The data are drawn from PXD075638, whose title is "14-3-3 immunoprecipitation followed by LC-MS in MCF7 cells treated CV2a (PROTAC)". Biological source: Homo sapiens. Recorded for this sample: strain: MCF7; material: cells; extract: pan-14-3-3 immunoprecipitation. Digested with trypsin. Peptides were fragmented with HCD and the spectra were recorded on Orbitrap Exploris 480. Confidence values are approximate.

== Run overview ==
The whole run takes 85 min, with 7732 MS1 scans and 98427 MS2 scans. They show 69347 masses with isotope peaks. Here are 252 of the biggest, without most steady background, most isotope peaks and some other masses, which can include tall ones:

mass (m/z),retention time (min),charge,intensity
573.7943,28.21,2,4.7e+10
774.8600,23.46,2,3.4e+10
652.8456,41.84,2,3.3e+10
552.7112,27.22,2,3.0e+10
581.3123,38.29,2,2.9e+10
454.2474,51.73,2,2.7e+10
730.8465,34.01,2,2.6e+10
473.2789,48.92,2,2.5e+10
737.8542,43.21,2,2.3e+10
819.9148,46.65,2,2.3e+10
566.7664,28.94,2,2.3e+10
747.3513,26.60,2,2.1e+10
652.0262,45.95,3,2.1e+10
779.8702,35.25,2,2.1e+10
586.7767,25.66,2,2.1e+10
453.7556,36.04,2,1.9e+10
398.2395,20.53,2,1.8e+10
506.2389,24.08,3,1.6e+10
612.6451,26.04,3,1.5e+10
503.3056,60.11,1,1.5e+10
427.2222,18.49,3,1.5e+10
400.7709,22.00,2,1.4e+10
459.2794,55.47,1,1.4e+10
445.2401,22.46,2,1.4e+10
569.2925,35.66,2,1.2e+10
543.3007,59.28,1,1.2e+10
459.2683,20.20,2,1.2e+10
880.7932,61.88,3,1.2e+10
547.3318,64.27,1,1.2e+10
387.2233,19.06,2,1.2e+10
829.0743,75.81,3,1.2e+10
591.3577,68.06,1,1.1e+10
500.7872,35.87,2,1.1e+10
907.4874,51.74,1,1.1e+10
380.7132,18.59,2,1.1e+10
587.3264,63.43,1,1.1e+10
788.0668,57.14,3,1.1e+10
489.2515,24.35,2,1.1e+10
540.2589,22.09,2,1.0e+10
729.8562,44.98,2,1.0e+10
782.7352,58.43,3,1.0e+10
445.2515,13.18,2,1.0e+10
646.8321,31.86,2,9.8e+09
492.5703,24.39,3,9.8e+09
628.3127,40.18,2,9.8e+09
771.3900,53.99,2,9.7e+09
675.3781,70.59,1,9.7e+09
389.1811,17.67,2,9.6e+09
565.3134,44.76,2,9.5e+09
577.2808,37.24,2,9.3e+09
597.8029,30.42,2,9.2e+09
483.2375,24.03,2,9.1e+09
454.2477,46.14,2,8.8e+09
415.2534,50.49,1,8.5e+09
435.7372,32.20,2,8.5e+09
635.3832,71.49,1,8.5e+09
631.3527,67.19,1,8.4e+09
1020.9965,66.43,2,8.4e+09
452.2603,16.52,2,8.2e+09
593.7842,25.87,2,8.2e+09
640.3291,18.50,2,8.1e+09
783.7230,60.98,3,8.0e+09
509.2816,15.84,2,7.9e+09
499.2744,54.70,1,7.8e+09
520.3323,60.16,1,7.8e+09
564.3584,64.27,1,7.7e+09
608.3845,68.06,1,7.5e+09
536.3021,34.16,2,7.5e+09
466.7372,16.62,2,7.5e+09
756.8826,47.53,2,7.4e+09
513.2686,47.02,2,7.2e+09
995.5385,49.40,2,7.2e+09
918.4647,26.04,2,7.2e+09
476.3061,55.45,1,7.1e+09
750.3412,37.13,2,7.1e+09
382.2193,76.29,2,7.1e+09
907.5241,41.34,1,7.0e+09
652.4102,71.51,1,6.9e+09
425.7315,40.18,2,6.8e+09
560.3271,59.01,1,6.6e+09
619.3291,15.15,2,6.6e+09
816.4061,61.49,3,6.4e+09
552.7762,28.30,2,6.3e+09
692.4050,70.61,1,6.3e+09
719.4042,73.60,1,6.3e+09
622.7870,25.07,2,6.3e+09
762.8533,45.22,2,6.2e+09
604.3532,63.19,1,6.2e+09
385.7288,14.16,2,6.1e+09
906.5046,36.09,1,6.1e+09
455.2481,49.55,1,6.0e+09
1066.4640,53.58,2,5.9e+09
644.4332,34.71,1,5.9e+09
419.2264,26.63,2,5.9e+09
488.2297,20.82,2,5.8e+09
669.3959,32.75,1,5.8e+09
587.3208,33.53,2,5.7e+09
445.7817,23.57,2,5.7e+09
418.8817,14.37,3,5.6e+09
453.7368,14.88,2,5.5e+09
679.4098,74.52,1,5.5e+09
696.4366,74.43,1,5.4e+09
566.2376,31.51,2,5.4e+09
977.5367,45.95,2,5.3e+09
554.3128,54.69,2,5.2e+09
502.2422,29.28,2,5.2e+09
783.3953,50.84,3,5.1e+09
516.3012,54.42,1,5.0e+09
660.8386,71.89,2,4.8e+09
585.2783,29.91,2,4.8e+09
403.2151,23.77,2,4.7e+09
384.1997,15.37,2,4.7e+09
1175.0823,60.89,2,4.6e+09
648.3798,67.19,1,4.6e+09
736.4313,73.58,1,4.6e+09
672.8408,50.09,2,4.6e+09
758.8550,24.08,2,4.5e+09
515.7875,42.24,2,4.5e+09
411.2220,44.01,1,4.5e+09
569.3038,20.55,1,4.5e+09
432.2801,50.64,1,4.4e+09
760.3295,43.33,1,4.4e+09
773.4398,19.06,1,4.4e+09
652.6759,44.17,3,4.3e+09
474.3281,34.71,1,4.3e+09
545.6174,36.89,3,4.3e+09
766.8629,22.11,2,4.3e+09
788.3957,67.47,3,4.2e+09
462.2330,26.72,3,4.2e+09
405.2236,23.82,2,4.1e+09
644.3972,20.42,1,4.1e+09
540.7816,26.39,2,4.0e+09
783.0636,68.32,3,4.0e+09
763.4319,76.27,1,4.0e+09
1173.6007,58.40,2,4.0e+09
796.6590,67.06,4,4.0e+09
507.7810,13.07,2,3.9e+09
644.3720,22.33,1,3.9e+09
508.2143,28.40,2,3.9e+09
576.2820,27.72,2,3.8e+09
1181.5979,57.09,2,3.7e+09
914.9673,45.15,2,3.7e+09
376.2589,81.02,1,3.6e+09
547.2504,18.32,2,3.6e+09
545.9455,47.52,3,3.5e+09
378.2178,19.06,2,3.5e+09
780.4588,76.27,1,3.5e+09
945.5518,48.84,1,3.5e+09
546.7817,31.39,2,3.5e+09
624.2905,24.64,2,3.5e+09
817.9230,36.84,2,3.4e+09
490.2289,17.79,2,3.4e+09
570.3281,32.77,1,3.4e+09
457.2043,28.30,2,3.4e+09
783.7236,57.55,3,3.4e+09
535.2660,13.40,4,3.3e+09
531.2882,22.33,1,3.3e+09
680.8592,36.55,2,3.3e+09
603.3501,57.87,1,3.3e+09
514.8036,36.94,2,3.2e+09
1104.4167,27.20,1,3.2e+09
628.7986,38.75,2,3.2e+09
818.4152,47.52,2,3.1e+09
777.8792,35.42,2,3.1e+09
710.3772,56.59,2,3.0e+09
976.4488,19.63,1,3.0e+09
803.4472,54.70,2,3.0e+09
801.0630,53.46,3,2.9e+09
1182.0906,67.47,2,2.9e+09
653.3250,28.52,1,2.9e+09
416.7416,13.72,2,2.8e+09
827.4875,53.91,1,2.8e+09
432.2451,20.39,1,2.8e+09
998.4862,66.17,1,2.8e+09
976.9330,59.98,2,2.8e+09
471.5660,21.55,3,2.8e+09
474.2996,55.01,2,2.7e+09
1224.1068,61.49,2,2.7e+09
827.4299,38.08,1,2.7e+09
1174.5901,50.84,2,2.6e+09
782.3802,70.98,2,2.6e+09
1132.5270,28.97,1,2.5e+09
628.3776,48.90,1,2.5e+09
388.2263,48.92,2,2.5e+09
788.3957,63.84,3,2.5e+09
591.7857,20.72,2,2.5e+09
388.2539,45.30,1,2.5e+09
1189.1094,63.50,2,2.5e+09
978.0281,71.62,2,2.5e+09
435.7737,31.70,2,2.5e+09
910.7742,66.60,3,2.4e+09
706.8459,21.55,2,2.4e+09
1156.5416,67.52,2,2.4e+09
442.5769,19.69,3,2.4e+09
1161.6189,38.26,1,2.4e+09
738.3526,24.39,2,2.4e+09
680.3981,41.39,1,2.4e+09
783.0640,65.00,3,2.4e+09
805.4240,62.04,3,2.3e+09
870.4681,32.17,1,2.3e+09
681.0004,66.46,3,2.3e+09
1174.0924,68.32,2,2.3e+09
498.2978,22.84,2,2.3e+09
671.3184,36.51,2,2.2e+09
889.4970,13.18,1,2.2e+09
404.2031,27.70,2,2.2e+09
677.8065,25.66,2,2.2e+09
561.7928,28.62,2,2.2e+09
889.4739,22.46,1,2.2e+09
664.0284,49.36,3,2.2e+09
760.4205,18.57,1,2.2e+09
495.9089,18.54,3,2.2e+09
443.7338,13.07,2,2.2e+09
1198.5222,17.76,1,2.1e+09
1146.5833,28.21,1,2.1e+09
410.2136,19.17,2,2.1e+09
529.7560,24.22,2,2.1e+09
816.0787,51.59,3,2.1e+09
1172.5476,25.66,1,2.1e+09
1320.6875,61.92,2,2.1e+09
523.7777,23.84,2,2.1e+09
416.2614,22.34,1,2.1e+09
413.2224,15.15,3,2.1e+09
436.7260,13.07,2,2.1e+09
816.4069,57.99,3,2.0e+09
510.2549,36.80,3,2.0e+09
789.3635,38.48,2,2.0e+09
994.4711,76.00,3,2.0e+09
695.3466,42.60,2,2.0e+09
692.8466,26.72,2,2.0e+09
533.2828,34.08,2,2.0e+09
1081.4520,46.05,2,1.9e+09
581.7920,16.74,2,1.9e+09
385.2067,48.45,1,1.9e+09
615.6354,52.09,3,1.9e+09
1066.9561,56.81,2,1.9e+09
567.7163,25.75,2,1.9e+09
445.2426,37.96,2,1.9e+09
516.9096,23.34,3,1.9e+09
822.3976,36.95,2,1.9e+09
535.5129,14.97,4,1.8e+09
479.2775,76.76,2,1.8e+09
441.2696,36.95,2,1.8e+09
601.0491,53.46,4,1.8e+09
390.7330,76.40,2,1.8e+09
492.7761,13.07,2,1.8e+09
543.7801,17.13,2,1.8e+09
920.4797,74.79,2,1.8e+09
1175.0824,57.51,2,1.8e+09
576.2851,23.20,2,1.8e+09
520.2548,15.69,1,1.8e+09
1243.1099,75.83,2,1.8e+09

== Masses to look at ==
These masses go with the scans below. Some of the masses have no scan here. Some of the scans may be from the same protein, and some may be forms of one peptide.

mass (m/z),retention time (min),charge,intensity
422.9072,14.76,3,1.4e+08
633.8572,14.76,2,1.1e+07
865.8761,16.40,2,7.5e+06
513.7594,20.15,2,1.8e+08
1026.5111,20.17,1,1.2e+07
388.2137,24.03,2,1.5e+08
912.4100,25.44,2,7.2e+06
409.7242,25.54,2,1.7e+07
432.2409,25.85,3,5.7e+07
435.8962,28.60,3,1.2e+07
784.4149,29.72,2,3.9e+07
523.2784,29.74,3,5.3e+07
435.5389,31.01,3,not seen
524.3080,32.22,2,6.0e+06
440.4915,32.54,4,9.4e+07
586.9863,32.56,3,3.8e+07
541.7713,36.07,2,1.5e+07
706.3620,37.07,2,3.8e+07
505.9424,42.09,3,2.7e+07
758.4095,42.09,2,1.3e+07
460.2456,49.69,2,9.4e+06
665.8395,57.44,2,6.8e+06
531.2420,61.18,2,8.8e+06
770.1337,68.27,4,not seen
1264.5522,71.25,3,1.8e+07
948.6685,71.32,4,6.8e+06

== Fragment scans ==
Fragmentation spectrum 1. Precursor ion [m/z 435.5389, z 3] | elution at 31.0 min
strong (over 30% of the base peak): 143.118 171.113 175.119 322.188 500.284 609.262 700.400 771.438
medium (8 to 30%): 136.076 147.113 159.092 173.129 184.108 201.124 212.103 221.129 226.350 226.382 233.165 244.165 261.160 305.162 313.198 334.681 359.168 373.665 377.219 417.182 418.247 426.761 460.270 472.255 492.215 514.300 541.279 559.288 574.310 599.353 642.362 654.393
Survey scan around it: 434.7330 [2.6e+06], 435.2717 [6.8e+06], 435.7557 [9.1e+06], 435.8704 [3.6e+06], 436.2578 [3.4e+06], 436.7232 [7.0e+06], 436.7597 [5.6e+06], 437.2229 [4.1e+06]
Ions assigned: 175.119 [y(1)] | 322.188 [y(2)] | 609.262 [y(5)] | 373.665 [y(6)++] | 417.182 [y(7)++] | 212.103 [b(2)] | 359.168 [b(3)] | 472.255 [b(4)] | 559.288 [b(5)] | 492.215 [b(9)++] | 305.162 [y(2)-NH3] | 541.279 [b(5)-H2O] | 184.108 [a(2)]
Call: QT(-h2o)FLSHGDDFR (confidence 0.50); else QTFLS(-h2o)HGDDFR (confidence 0.30)
Same sequence; the site is what is uncertain.
Source protein: Protein FAM83H (FAM83H, Q6ZRV2)

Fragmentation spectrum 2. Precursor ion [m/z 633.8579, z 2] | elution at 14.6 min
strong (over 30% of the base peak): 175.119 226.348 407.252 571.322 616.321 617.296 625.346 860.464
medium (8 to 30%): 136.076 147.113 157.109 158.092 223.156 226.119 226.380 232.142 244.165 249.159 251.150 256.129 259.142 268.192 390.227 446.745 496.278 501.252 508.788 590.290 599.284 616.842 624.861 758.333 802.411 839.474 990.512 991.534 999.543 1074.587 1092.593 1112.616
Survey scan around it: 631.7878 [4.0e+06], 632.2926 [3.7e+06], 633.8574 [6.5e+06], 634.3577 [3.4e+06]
Ions assigned: 175.119 [y(1)] | 860.464 [y(7)] | 508.788 [y(8)++] | 251.150 [b(2)] | 407.252 [b(3)] | 446.745 [b(7)++] | 496.278 [b(8)++] | 1092.593 [b(9)] | 157.109 [y(1)-H2O] | 158.092 [y(1)-NH3] | 259.142 [y(2)-NH3] | 999.543 [y(8)-NH3] | 1112.616 [y(9)-NH3] | 390.227 [b(3)-NH3] | 1074.587 [b(9)-H2O] | 223.156 [a(2)] | 625.346 [precursor-NH3++] | 226.119 [int PQ] | 136.076 [Imm-Y]
Call: HLRPPQYVTR (confidence 0.99)
Source protein: Protein FAM83H (FAM83H, Q6ZRV2)

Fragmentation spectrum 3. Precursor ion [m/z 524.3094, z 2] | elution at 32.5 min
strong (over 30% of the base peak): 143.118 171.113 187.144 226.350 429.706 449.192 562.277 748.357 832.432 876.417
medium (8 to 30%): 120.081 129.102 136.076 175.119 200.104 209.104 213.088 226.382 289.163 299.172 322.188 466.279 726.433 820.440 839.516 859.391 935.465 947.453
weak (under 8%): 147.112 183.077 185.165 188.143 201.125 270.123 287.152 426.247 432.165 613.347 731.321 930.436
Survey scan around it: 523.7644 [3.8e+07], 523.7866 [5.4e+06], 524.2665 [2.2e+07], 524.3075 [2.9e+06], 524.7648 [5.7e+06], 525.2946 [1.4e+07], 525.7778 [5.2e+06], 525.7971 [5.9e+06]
Ions assigned: 175.119 [y(1)] | 466.279 [y(4)] | 613.347 [y(5)] | 726.433 [y(6)] | 839.516 [y(7)] | 209.104 [b(2)] | 322.188 [b(3)] | 120.081 [Imm-F]
Call: AHLLFPPPR (confidence 0.90)
Source protein: Protein FAM83H (FAM83H, Q6ZRV2)
Another precursor seems to contribute: VAQWLC(cam)NR (2+, m/z 523.76): 171.113 [b(2)] | 289.163 [y(2)] | 299.172 [b(3)] | 449.192 [y(3)] | 562.277 [y(4)] | 748.357 [y(5)] | 876.417 [y(6)] | 947.453 [y(7)]

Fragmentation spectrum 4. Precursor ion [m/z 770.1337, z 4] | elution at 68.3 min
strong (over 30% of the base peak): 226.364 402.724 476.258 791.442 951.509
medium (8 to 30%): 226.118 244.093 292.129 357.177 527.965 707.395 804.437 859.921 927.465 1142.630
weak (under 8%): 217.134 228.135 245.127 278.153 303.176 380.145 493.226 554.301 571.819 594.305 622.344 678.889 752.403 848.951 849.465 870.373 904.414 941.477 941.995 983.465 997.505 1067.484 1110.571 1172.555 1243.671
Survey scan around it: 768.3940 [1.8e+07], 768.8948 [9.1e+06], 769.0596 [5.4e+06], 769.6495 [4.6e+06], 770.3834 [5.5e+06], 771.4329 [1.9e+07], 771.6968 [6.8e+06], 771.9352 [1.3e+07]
Ions assigned: 1142.630 [y(10)] | 571.819 [y(10)++] | 1243.671 [y(11)] | 622.344 [y(11)++] | 678.889 [y(12)++] | 791.442 [y(14)++] | 527.965 [y(14)+++] | 848.951 [y(15)++] | 941.995 [y(16)++] | 244.093 [b(2)] | 357.177 [b(3)] | 904.414 [b(7)] | 1067.484 [b(8)] | 997.505 [y(17)-NH3++]
Call: DQLYQQQYQWDPQLTPARPQGLFEK (confidence 0.90)
Source protein: Protein FAM83H (FAM83H, Q6ZRV2)

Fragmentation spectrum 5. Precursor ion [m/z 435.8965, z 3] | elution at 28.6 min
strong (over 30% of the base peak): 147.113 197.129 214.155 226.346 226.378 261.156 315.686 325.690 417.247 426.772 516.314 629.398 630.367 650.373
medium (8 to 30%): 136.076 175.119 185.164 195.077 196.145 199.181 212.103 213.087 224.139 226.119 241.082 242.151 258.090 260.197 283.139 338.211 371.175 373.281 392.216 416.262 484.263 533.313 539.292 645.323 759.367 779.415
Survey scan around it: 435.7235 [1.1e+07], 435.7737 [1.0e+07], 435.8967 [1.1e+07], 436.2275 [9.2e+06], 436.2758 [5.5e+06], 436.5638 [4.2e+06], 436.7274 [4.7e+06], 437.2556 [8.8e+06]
Ions assigned: 175.119 [y(1)] | 416.262 [y(4)] | 650.373 [y(6)] | 325.690 [y(6)++] | 779.415 [y(7)] | 539.292 [y(11)++] | 392.216 [y(12)+++]
Call: MPGGALEPHAGLR (confidence 0.90)
Source protein: Protein FAM83H (FAM83H, Q6ZRV2)

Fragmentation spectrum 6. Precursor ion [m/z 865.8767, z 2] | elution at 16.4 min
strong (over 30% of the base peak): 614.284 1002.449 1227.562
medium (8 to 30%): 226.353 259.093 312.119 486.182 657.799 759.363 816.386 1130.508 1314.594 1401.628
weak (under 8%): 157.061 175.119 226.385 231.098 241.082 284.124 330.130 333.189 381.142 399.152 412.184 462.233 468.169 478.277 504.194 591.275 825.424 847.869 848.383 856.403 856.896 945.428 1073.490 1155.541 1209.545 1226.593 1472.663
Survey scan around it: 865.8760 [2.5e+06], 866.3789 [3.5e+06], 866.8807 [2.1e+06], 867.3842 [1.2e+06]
Ions assigned: 175.119 [y(1)] | 333.189 [y(3)] | 462.233 [y(4)] | 591.275 [y(5)] | 759.363 [y(7)] | 816.386 [y(8)] | 945.428 [y(9)] | 1002.449 [y(10)] | 1073.490 [y(11)] | 1130.508 [y(12)] | 1227.562 [y(13)] | 614.284 [y(13)++] | 1314.594 [y(14)] | 657.799 [y(14)++] | 1401.628 [y(15)] | 1472.663 [y(16)] | 259.093 [b(2)] | 330.130 [b(3)] | 504.194 [b(5)] | 1209.545 [y(13)-H2O] | 241.082 [b(2)-H2O] | 312.119 [b(3)-H2O] | 399.152 [b(4)-H2O] | 486.182 [b(5)-H2O] | 231.098 [a(2)] | 284.124 [int EGP] | 412.184 [int PGAGE]
Call: EEASSPGAGEGPAEEGTR (confidence 0.99)
Source protein: Protein FAM83H (FAM83H, Q6ZRV2)

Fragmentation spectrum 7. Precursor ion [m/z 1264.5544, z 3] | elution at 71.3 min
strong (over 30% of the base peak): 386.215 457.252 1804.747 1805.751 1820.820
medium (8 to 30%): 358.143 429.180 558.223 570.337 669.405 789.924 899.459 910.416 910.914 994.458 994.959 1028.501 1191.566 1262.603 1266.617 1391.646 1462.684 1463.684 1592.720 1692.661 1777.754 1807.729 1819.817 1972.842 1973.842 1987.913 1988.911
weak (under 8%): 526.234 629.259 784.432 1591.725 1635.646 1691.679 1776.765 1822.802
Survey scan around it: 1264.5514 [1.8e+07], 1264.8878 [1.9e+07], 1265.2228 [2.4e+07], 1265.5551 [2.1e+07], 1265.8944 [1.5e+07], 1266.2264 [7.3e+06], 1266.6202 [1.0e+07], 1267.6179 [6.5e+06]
Ions assigned: 386.215 [y(4)] | 457.252 [y(5)] | 570.337 [y(6)] | 669.405 [y(7)] | 784.432 [y(8)] | 899.459 [y(9)] | 1028.501 [y(10)] | 1191.566 [y(11)] | 1262.603 [y(12)] | 1391.646 [y(13)] | 1462.684 [y(14)] | 1591.725 [y(15)] | 1819.817 [y(17)] | 910.416 [y(17)++] | 1987.913 [y(19)] | 994.458 [y(19)++] | 1804.747 [b(18)] | 1972.842 [b(20)] | 358.143 [int PME] | 429.180 [int APME] | 526.234 [int PAPME] | 558.223 [int PMEAE] | 629.259 [int PMEAEA] | 910.914 [y(17)++ isotope] | 994.959 [y(19)++ isotope] | 1463.684 [y(14) isotope] | 1592.720 [y(15) isotope] | 1805.751 [b(18) isotope] | 1820.820 [y(17) isotope] | 1973.842 [b(20) isotope] | 1988.911 [y(19) isotope]
Call: LASYLSGC(cam)HGEDGGDDGLPAPMEAEAYEDDVLAPGGR (confidence 0.90)
Source protein: Protein FAM83H (FAM83H, Q6ZRV2)

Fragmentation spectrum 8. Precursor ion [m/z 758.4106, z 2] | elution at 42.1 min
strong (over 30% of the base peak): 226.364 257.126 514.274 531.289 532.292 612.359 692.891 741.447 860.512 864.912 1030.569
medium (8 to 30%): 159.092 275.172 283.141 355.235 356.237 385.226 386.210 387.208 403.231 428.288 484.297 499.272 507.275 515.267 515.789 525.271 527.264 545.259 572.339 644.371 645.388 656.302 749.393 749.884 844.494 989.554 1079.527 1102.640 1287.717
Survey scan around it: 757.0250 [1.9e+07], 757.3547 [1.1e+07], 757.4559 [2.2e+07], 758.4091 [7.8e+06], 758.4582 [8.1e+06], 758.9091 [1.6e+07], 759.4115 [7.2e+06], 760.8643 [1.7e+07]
Relative to scan 5, this peptide measures about 210.14 Da heavier. Shifted by that mass, divided by the ion's charge: scan 5's y(6) to 860.512 (y(8) here), y(7) to 989.554 (y(9) here), y(11)++ to 644.371 (y(13)++ here).
Ions assigned: 860.512 [y(8)] | 989.554 [y(9)] | 1102.640 [y(10)] | 1287.717 [y(13)] | 644.371 [y(13)++] | 692.891 [y(14)++] | 527.264 [b(6)] | 656.302 [b(7)] | 499.272 [a(6)] | 283.141 [int PGGA] | 525.271 [int PGGALE]
Call: MPGGALEPHAGLRPL (confidence 0.85)
Source protein: Protein FAM83H (FAM83H, Q6ZRV2)

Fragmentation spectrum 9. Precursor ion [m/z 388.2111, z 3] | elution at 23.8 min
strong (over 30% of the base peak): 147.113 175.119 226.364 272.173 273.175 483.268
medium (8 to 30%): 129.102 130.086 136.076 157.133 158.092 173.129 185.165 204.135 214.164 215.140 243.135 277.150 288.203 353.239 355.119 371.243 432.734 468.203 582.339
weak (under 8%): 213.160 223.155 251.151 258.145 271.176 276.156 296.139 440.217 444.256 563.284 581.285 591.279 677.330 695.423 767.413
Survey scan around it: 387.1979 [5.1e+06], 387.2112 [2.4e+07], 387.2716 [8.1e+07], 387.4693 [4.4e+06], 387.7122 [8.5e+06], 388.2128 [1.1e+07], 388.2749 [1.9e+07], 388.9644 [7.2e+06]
Ions assigned: 175.119 [y(1)] | 483.268 [y(5)] | 582.339 [y(6)] | 695.423 [y(7)] | 355.119 [b(3)] | 468.203 [b(4)] | 581.285 [b(5)] | 158.092 [y(1)-NH3]
Call: GC(cam)HLLVAT(-h2o)PGR (confidence 0.85)
Source protein: ATP-dependent RNA helicase DDX3X (DDX3X, O00571) (or a close relative)

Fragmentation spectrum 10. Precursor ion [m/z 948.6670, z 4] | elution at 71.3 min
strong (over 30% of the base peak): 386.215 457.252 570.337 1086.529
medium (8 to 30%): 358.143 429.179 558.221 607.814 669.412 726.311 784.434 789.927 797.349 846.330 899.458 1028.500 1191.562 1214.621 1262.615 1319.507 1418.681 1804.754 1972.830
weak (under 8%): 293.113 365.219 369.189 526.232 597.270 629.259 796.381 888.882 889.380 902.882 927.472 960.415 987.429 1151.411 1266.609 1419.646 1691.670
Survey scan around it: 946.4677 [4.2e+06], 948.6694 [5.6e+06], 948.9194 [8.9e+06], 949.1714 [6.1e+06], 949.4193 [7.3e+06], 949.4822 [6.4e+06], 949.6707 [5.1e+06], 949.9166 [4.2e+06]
Same neutral mass as scan 7, at another charge and at about the same time. Recurring here: scan 7's y(5), y(6), y(7), y(8), y(9), y(10), y(11) and y(12).
Ions assigned: 386.215 [y(4)] | 457.252 [y(5)] | 570.337 [y(6)] | 669.412 [y(7)] | 784.434 [y(8)] | 899.458 [y(9)] | 1028.500 [y(10)] | 1191.562 [y(11)] | 1262.615 [y(12)] | 796.381 [y(15)++] | 1691.670 [b(17)] | 846.330 [b(17)++] | 1804.754 [b(18)] | 902.882 [b(18)++] | 1972.830 [b(20)] | 369.189 [y(4)-NH3] | 293.113 [int YE] | 358.143 [int PME] | 429.179 [int APME] | 526.232 [int PAPME] | 558.221 [int PMEAE] | 597.270 [int PAPMEA] | 629.259 [int PMEAEA]
Call: LASYLSGC(cam)HGEDGGDDGLPAPMEAEAYEDDVLAPGGR (confidence 0.90)
Source protein: Protein FAM83H (FAM83H, Q6ZRV2)

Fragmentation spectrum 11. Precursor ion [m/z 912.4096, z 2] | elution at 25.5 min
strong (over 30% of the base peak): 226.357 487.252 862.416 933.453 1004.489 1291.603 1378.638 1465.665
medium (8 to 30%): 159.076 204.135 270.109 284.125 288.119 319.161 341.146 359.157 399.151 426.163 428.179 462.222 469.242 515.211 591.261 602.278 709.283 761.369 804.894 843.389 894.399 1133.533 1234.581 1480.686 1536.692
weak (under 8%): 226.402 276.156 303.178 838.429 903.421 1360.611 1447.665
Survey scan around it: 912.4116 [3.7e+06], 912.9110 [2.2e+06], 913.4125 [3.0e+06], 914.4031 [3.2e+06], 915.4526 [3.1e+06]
Ions assigned: 276.156 [y(2)] | 462.222 [y(4)] | 591.261 [y(5)] | 761.369 [y(7)] | 862.416 [y(8)] | 933.453 [y(9)] | 1004.489 [y(10)] | 1133.533 [y(11)] | 1234.581 [y(12)] | 1291.603 [y(13)] | 1378.638 [y(14)] | 1465.665 [y(15)] | 1536.692 [y(16)] | 159.076 [b(2)] | 288.119 [b(3)] | 359.157 [b(4)] | 1447.665 [y(15)-H2O] | 270.109 [b(3)-H2O] | 341.146 [b(4)-H2O] | 428.179 [b(5)-H2O] | 515.211 [b(6)-H2O]
Call: GTEASSGTEAATGLEGEEK (confidence 0.99)
Source protein: pre-rRNA 2'-O-ribose RNA methyltransferase FTSJ3 (FTSJ3, Q8IY81)

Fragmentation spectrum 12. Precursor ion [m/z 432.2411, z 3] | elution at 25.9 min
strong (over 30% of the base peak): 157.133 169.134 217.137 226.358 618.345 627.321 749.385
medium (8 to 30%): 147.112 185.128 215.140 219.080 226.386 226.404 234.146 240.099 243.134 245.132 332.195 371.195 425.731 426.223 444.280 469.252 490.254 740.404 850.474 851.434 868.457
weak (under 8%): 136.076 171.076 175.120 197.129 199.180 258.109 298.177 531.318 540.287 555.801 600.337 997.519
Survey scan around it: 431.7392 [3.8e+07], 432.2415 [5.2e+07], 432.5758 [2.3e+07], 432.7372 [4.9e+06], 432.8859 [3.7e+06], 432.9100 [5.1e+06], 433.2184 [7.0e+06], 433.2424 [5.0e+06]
Ions assigned: 147.112 [y(1)] | 332.195 [y(3)] | 469.252 [y(4)] | 540.287 [y(5)] | 627.321 [y(6)] | 740.404 [y(7)] | 868.457 [y(8)] | 997.519 [y(9)] | 555.801 [y(10)++] | 185.128 [b(2)] | 851.434 [y(8)-NH3] | 425.731 [y(8)-H2O++] | 426.223 [y(8)-NH3++] | 490.254 [y(9)-H2O++] | 157.133 [a(2)] | 371.195 [int LEQ]
Call: AILEQISAHGQK (confidence 0.99)
Source protein: Protein FAM83H (FAM83H, Q6ZRV2)

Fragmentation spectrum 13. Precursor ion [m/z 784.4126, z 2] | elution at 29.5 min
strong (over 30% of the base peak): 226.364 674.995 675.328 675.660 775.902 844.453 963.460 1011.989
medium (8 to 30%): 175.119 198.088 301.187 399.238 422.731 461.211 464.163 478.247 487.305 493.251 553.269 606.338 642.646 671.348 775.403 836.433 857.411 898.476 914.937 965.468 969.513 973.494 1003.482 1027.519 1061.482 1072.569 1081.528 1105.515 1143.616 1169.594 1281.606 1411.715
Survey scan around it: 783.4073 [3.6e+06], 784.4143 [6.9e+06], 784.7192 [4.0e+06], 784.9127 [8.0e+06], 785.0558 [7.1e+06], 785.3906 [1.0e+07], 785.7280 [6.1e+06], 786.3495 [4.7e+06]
Ions assigned: 175.119 [y(1)] | 487.305 [y(5)] | 898.476 [y(10)] | 969.513 [y(11)] | 1169.594 [y(13)] | 1411.715 [y(15)] | 399.238 [b(3)] | 1081.528 [b(11)] | 1281.606 [y(14)-NH3] | 775.403 [precursor-H2O++] | 775.902 [precursor-NH3++]
Call: RLEAEAGPAGELAGAR (confidence 0.90)
Source protein: Protein FAM83H (FAM83H, Q6ZRV2)
Another precursor seems to contribute: HNQIITEETGSAVEPSDEIKR (3+, m/z 785.06): 493.251 [b(4)] | 606.338 [b(5)] | 836.433 [b(7)] | 844.453 [y(7)] | 965.468 [b(8)] | 973.494 [y(8)] | 1072.569 [y(9)]

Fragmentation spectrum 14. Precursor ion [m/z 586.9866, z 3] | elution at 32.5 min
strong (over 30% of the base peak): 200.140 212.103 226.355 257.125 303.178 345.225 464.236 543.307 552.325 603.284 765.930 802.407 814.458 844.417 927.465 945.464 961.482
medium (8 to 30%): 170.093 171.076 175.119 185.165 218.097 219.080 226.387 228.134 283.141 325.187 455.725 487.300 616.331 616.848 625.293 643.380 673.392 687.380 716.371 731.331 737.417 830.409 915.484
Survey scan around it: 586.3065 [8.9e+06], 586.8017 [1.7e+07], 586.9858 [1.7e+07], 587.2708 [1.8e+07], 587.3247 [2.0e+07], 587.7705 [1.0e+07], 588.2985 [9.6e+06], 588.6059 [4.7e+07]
Against scan 5, this peptide measures about 453.27 Da heavier. Shared peaks include that scan's y(1). Shifted by that mass, divided by the ion's charge: that scan's y(6)++ to 552.325 (y(10)++ here), y(11)++ to 765.930 (y(15)++ here), y(12)+++ to 543.307 (y(16)+++ here).
Ions assigned: 175.119 [y(1)] | 552.325 [y(10)++] | 616.848 [y(11)++] | 673.392 [y(12)++] | 737.417 [y(14)++] | 765.930 [y(15)++] | 814.458 [y(16)++] | 543.307 [y(16)+++] | 228.134 [y(4)-NH3++]
Call: MPGGALEPHAGLRPLSR (confidence 0.90)
Source protein: Protein FAM83H (FAM83H, Q6ZRV2)

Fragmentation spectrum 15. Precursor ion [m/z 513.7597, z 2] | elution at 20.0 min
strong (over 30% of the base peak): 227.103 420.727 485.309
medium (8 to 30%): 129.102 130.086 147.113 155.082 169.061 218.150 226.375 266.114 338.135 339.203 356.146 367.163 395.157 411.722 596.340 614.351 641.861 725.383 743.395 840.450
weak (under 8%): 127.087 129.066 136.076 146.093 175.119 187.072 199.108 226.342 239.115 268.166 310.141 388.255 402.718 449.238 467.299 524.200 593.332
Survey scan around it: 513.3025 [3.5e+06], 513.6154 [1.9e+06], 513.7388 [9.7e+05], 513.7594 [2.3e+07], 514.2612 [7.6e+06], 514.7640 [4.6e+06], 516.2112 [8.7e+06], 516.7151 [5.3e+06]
Ions assigned: 147.113 [y(1)] | 218.150 [y(2)] | 388.255 [y(4)] | 485.309 [y(5)] | 614.351 [y(6)] | 743.395 [y(7)] | 840.450 [y(8)] | 420.727 [y(8)++] | 449.238 [y(9)++] | 187.072 [b(2)] | 129.102 [y(1)-H2O] | 130.086 [y(1)-NH3] | 596.340 [y(6)-H2O] | 725.383 [y(7)-H2O] | 411.722 [y(8)-H2O++] | 169.061 [b(2)-H2O] | 266.114 [b(3)-H2O] | 395.157 [b(4)-H2O] | 524.200 [b(5)-H2O] | 127.087 [int GP-CO] | 155.082 [int GP] | 199.108 [int PE-CO] | 227.103 [int PE] | 268.166 [int PGL] | 338.135 [int PEE-H2O] | 339.203 [int PGLA] | 356.146 [int PEE]
Call: EGPEEPGLAK (confidence 0.99)
Source protein: Protein FAM83H (FAM83H, Q6ZRV2)

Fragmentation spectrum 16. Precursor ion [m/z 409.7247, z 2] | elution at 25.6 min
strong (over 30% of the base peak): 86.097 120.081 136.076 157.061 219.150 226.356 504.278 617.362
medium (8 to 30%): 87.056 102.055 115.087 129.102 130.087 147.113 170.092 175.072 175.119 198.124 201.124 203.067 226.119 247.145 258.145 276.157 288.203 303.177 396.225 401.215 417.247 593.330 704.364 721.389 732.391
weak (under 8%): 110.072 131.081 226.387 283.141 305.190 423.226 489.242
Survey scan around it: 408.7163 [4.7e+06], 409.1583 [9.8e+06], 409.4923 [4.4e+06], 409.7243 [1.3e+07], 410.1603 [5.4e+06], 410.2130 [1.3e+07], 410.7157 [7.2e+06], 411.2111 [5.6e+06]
Ions assigned: 147.113 [y(1)] | 276.157 [y(2)] | 423.226 [y(3)] | 593.330 [y(5)] | 721.389 [y(6)] | 226.119 [b(2)] | 283.141 [b(3)] | 396.225 [b(4)] | 129.102 [y(1)-H2O] | 130.087 [y(1)-NH3] | 258.145 [y(2)-H2O] | 704.364 [y(6)-NH3] | 198.124 [a(2)] | 401.215 [precursor-NH3++] | 86.097 [Imm-L/I] | 102.055 [Imm-E] | 120.081 [Imm-F]
Call: PQGLFEK (confidence 0.99)
Source protein: Protein FAM83H (FAM83H, Q6ZRV2)

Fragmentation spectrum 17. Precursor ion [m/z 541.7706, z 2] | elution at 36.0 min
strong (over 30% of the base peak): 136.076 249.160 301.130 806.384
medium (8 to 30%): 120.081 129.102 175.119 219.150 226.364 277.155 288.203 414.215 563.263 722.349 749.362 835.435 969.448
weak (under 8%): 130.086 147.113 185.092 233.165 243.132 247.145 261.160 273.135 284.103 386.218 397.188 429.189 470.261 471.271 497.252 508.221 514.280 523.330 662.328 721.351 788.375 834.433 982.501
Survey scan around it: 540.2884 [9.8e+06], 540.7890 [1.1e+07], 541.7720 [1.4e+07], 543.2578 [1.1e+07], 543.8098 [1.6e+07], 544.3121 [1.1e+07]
Ions assigned: 175.119 [y(1)] | 288.203 [y(2)] | 563.263 [y(4)] | 662.328 [y(5)] | 749.362 [y(6)] | 806.384 [y(7)] | 969.448 [y(8)] | 277.155 [b(2)] | 788.375 [y(7)-H2O] | 249.160 [a(2)] | 136.076 [Imm-Y]
Call: LYGSVC(cam)DLR (confidence 0.99)
Source protein: Tandem C2 domains nuclear protein (TC2N, Q8N9U0)

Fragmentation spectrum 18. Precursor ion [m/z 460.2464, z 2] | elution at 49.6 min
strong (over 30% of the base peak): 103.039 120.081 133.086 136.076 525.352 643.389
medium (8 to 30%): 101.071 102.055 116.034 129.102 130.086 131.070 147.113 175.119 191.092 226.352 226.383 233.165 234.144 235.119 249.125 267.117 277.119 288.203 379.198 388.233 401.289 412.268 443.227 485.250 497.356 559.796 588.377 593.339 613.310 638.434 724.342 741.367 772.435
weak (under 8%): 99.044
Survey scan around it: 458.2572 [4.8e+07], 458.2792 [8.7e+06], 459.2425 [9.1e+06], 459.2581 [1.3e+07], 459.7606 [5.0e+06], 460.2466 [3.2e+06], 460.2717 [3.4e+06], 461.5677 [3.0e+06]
Ions assigned: 147.113 [y(1)] | 234.144 [y(2)] | 129.102 [y(1)-H2O] | 130.086 [y(1)-NH3] | 120.081 [Imm-F]
Call: NPVDFLSK (confidence 0.40)
Source protein: pre-rRNA 2'-O-ribose RNA methyltransferase FTSJ3 (FTSJ3, Q8IY81), if the peptide is right

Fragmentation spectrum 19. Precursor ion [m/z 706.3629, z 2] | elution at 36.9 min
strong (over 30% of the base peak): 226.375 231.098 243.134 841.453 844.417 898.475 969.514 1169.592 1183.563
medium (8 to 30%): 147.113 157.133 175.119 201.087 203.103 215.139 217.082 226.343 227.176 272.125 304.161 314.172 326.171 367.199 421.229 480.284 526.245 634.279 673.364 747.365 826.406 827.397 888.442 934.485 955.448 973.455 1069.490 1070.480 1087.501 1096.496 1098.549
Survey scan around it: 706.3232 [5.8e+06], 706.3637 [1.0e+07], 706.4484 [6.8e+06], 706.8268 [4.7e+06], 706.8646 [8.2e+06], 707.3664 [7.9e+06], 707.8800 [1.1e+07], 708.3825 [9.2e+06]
Against scan 13, the neutral mass is about 156.10 Da lighter. Shared peaks include scan 13's y(1), y(10), y(11) and y(13). Moved by the same mass: scan 13's b(3) to 243.134 (b(2) here).
Ions assigned: 175.119 [y(1)] | 673.364 [y(7)] | 841.453 [y(9)] | 421.229 [y(9)++] | 898.475 [y(10)] | 969.514 [y(11)] | 1098.549 [y(12)] | 1169.592 [y(13)] | 243.134 [b(2)] | 314.172 [b(3)] | 215.139 [a(2)] | 201.087 [int EA] | 272.125 [int AEA]
Call: LEAEAGPAGELAGAR (confidence 0.99)
Source protein: Protein FAM83H (FAM83H, Q6ZRV2)

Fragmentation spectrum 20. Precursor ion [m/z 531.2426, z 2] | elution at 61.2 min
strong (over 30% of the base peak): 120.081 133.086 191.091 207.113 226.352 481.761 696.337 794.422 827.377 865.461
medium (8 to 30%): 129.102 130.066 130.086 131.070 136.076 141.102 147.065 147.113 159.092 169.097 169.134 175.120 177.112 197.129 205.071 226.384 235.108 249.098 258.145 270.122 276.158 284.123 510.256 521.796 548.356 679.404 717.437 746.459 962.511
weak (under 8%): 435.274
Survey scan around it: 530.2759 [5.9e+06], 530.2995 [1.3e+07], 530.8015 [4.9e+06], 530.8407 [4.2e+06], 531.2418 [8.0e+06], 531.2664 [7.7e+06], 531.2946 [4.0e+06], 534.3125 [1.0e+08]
Ions assigned: 147.113 [y(1)] | 276.158 [y(2)] | 510.256 [y(4)] | 696.337 [y(5)] | 827.377 [y(6)] | 235.108 [b(2)] | 129.102 [y(1)-H2O] | 130.086 [y(1)-NH3] | 258.145 [y(2)-H2O] | 207.113 [a(2)] | 120.081 [Imm-F] | 159.092 [Imm-W]
Call: SFMWSFEK (confidence 0.99)
Source protein: Protein FAM83H (FAM83H, Q6ZRV2)

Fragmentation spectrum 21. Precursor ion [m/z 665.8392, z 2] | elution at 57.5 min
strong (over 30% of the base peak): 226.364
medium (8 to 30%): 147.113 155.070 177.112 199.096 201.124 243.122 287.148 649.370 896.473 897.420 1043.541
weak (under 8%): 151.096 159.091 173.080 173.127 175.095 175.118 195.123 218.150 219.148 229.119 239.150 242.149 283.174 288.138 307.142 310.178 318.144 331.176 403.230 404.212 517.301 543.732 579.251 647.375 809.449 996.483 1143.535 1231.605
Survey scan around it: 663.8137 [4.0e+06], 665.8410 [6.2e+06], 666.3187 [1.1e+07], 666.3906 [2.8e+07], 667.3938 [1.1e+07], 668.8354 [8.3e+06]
Ions assigned: 147.113 [y(1)] | 310.178 [y(2)] | 809.449 [y(7)] | 896.473 [y(8)] | 1043.541 [y(9)] | 1231.605 [y(11)] | 288.138 [b(3)] | 647.375 [y(5)-H2O]
Call: VGMFSSGELIYK (confidence 0.99)
Source protein: Tandem C2 domains nuclear protein (TC2N, Q8N9U0)

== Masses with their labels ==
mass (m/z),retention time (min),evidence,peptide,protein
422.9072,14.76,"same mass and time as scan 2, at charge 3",HLRPPQYVTR,FAM83H
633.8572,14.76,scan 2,HLRPPQYVTR,FAM83H
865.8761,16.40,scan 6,EEASSPGAGEGPAEEGTR,FAM83H
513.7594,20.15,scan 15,EGPEEPGLAK,FAM83H
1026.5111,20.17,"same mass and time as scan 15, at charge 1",EGPEEPGLAK,FAM83H
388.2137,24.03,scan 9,GC(cam)HLLVAT(-h2o)PGR,DDX3X (or a close relative)
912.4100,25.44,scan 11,GTEASSGTEAATGLEGEEK,FTSJ3
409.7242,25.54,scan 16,PQGLFEK,FAM83H
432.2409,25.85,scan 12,AILEQISAHGQK,FAM83H
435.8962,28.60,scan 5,MPGGALEPHAGLR,FAM83H
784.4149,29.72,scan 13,RLEAEAGPAGELAGAR,FAM83H
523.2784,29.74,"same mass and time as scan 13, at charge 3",RLEAEAGPAGELAGAR,FAM83H
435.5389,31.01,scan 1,QT(-h2o)FLSHGDDFR (site uncertain),FAM83H
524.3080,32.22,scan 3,AHLLFPPPR,FAM83H
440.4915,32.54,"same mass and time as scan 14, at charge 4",MPGGALEPHAGLRPLSR,FAM83H
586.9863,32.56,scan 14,MPGGALEPHAGLRPLSR,FAM83H
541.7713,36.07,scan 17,LYGSVC(cam)DLR,TC2N
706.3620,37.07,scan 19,LEAEAGPAGELAGAR,FAM83H
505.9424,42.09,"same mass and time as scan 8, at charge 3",MPGGALEPHAGLRPL,FAM83H
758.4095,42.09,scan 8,MPGGALEPHAGLRPL,FAM83H
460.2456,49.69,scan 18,NPVDFLSK (only a guess),"FTSJ3, if the peptide is right"
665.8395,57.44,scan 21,VGMFSSGELIYK,TC2N
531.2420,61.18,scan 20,SFMWSFEK,FAM83H
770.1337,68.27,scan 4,DQLYQQQYQWDPQLTPARPQGLFEK,FAM83H
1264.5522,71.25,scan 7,LASYLSGC(cam)HGEDGGDDGLPAPMEAEAYEDDVLAPGGR,FAM83H
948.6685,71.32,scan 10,LASYLSGC(cam)HGEDGGDDGLPAPMEAEAYEDDVLAPGGR,FAM83H

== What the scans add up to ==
- Scans 1, 2, 3, 4, 5, 6, 7, 8, 10, 12, 13, 14, 15, 16, 19 and 20: 15 peptides of Protein FAM83H (FAM83H, Q6ZRV2). These scans cover residues 67-76, 246-253, 326-334, 362-394, 432-442, 451-475, 583-619, 655-664, 1042-1053 and 1143-1160 of its 1179 residues.
- Scans 17 and 21: 2 peptides of Tandem C2 domains nuclear protein (TC2N, Q8N9U0). These scans cover residues 153-161 and 393-404 of its 490 residues.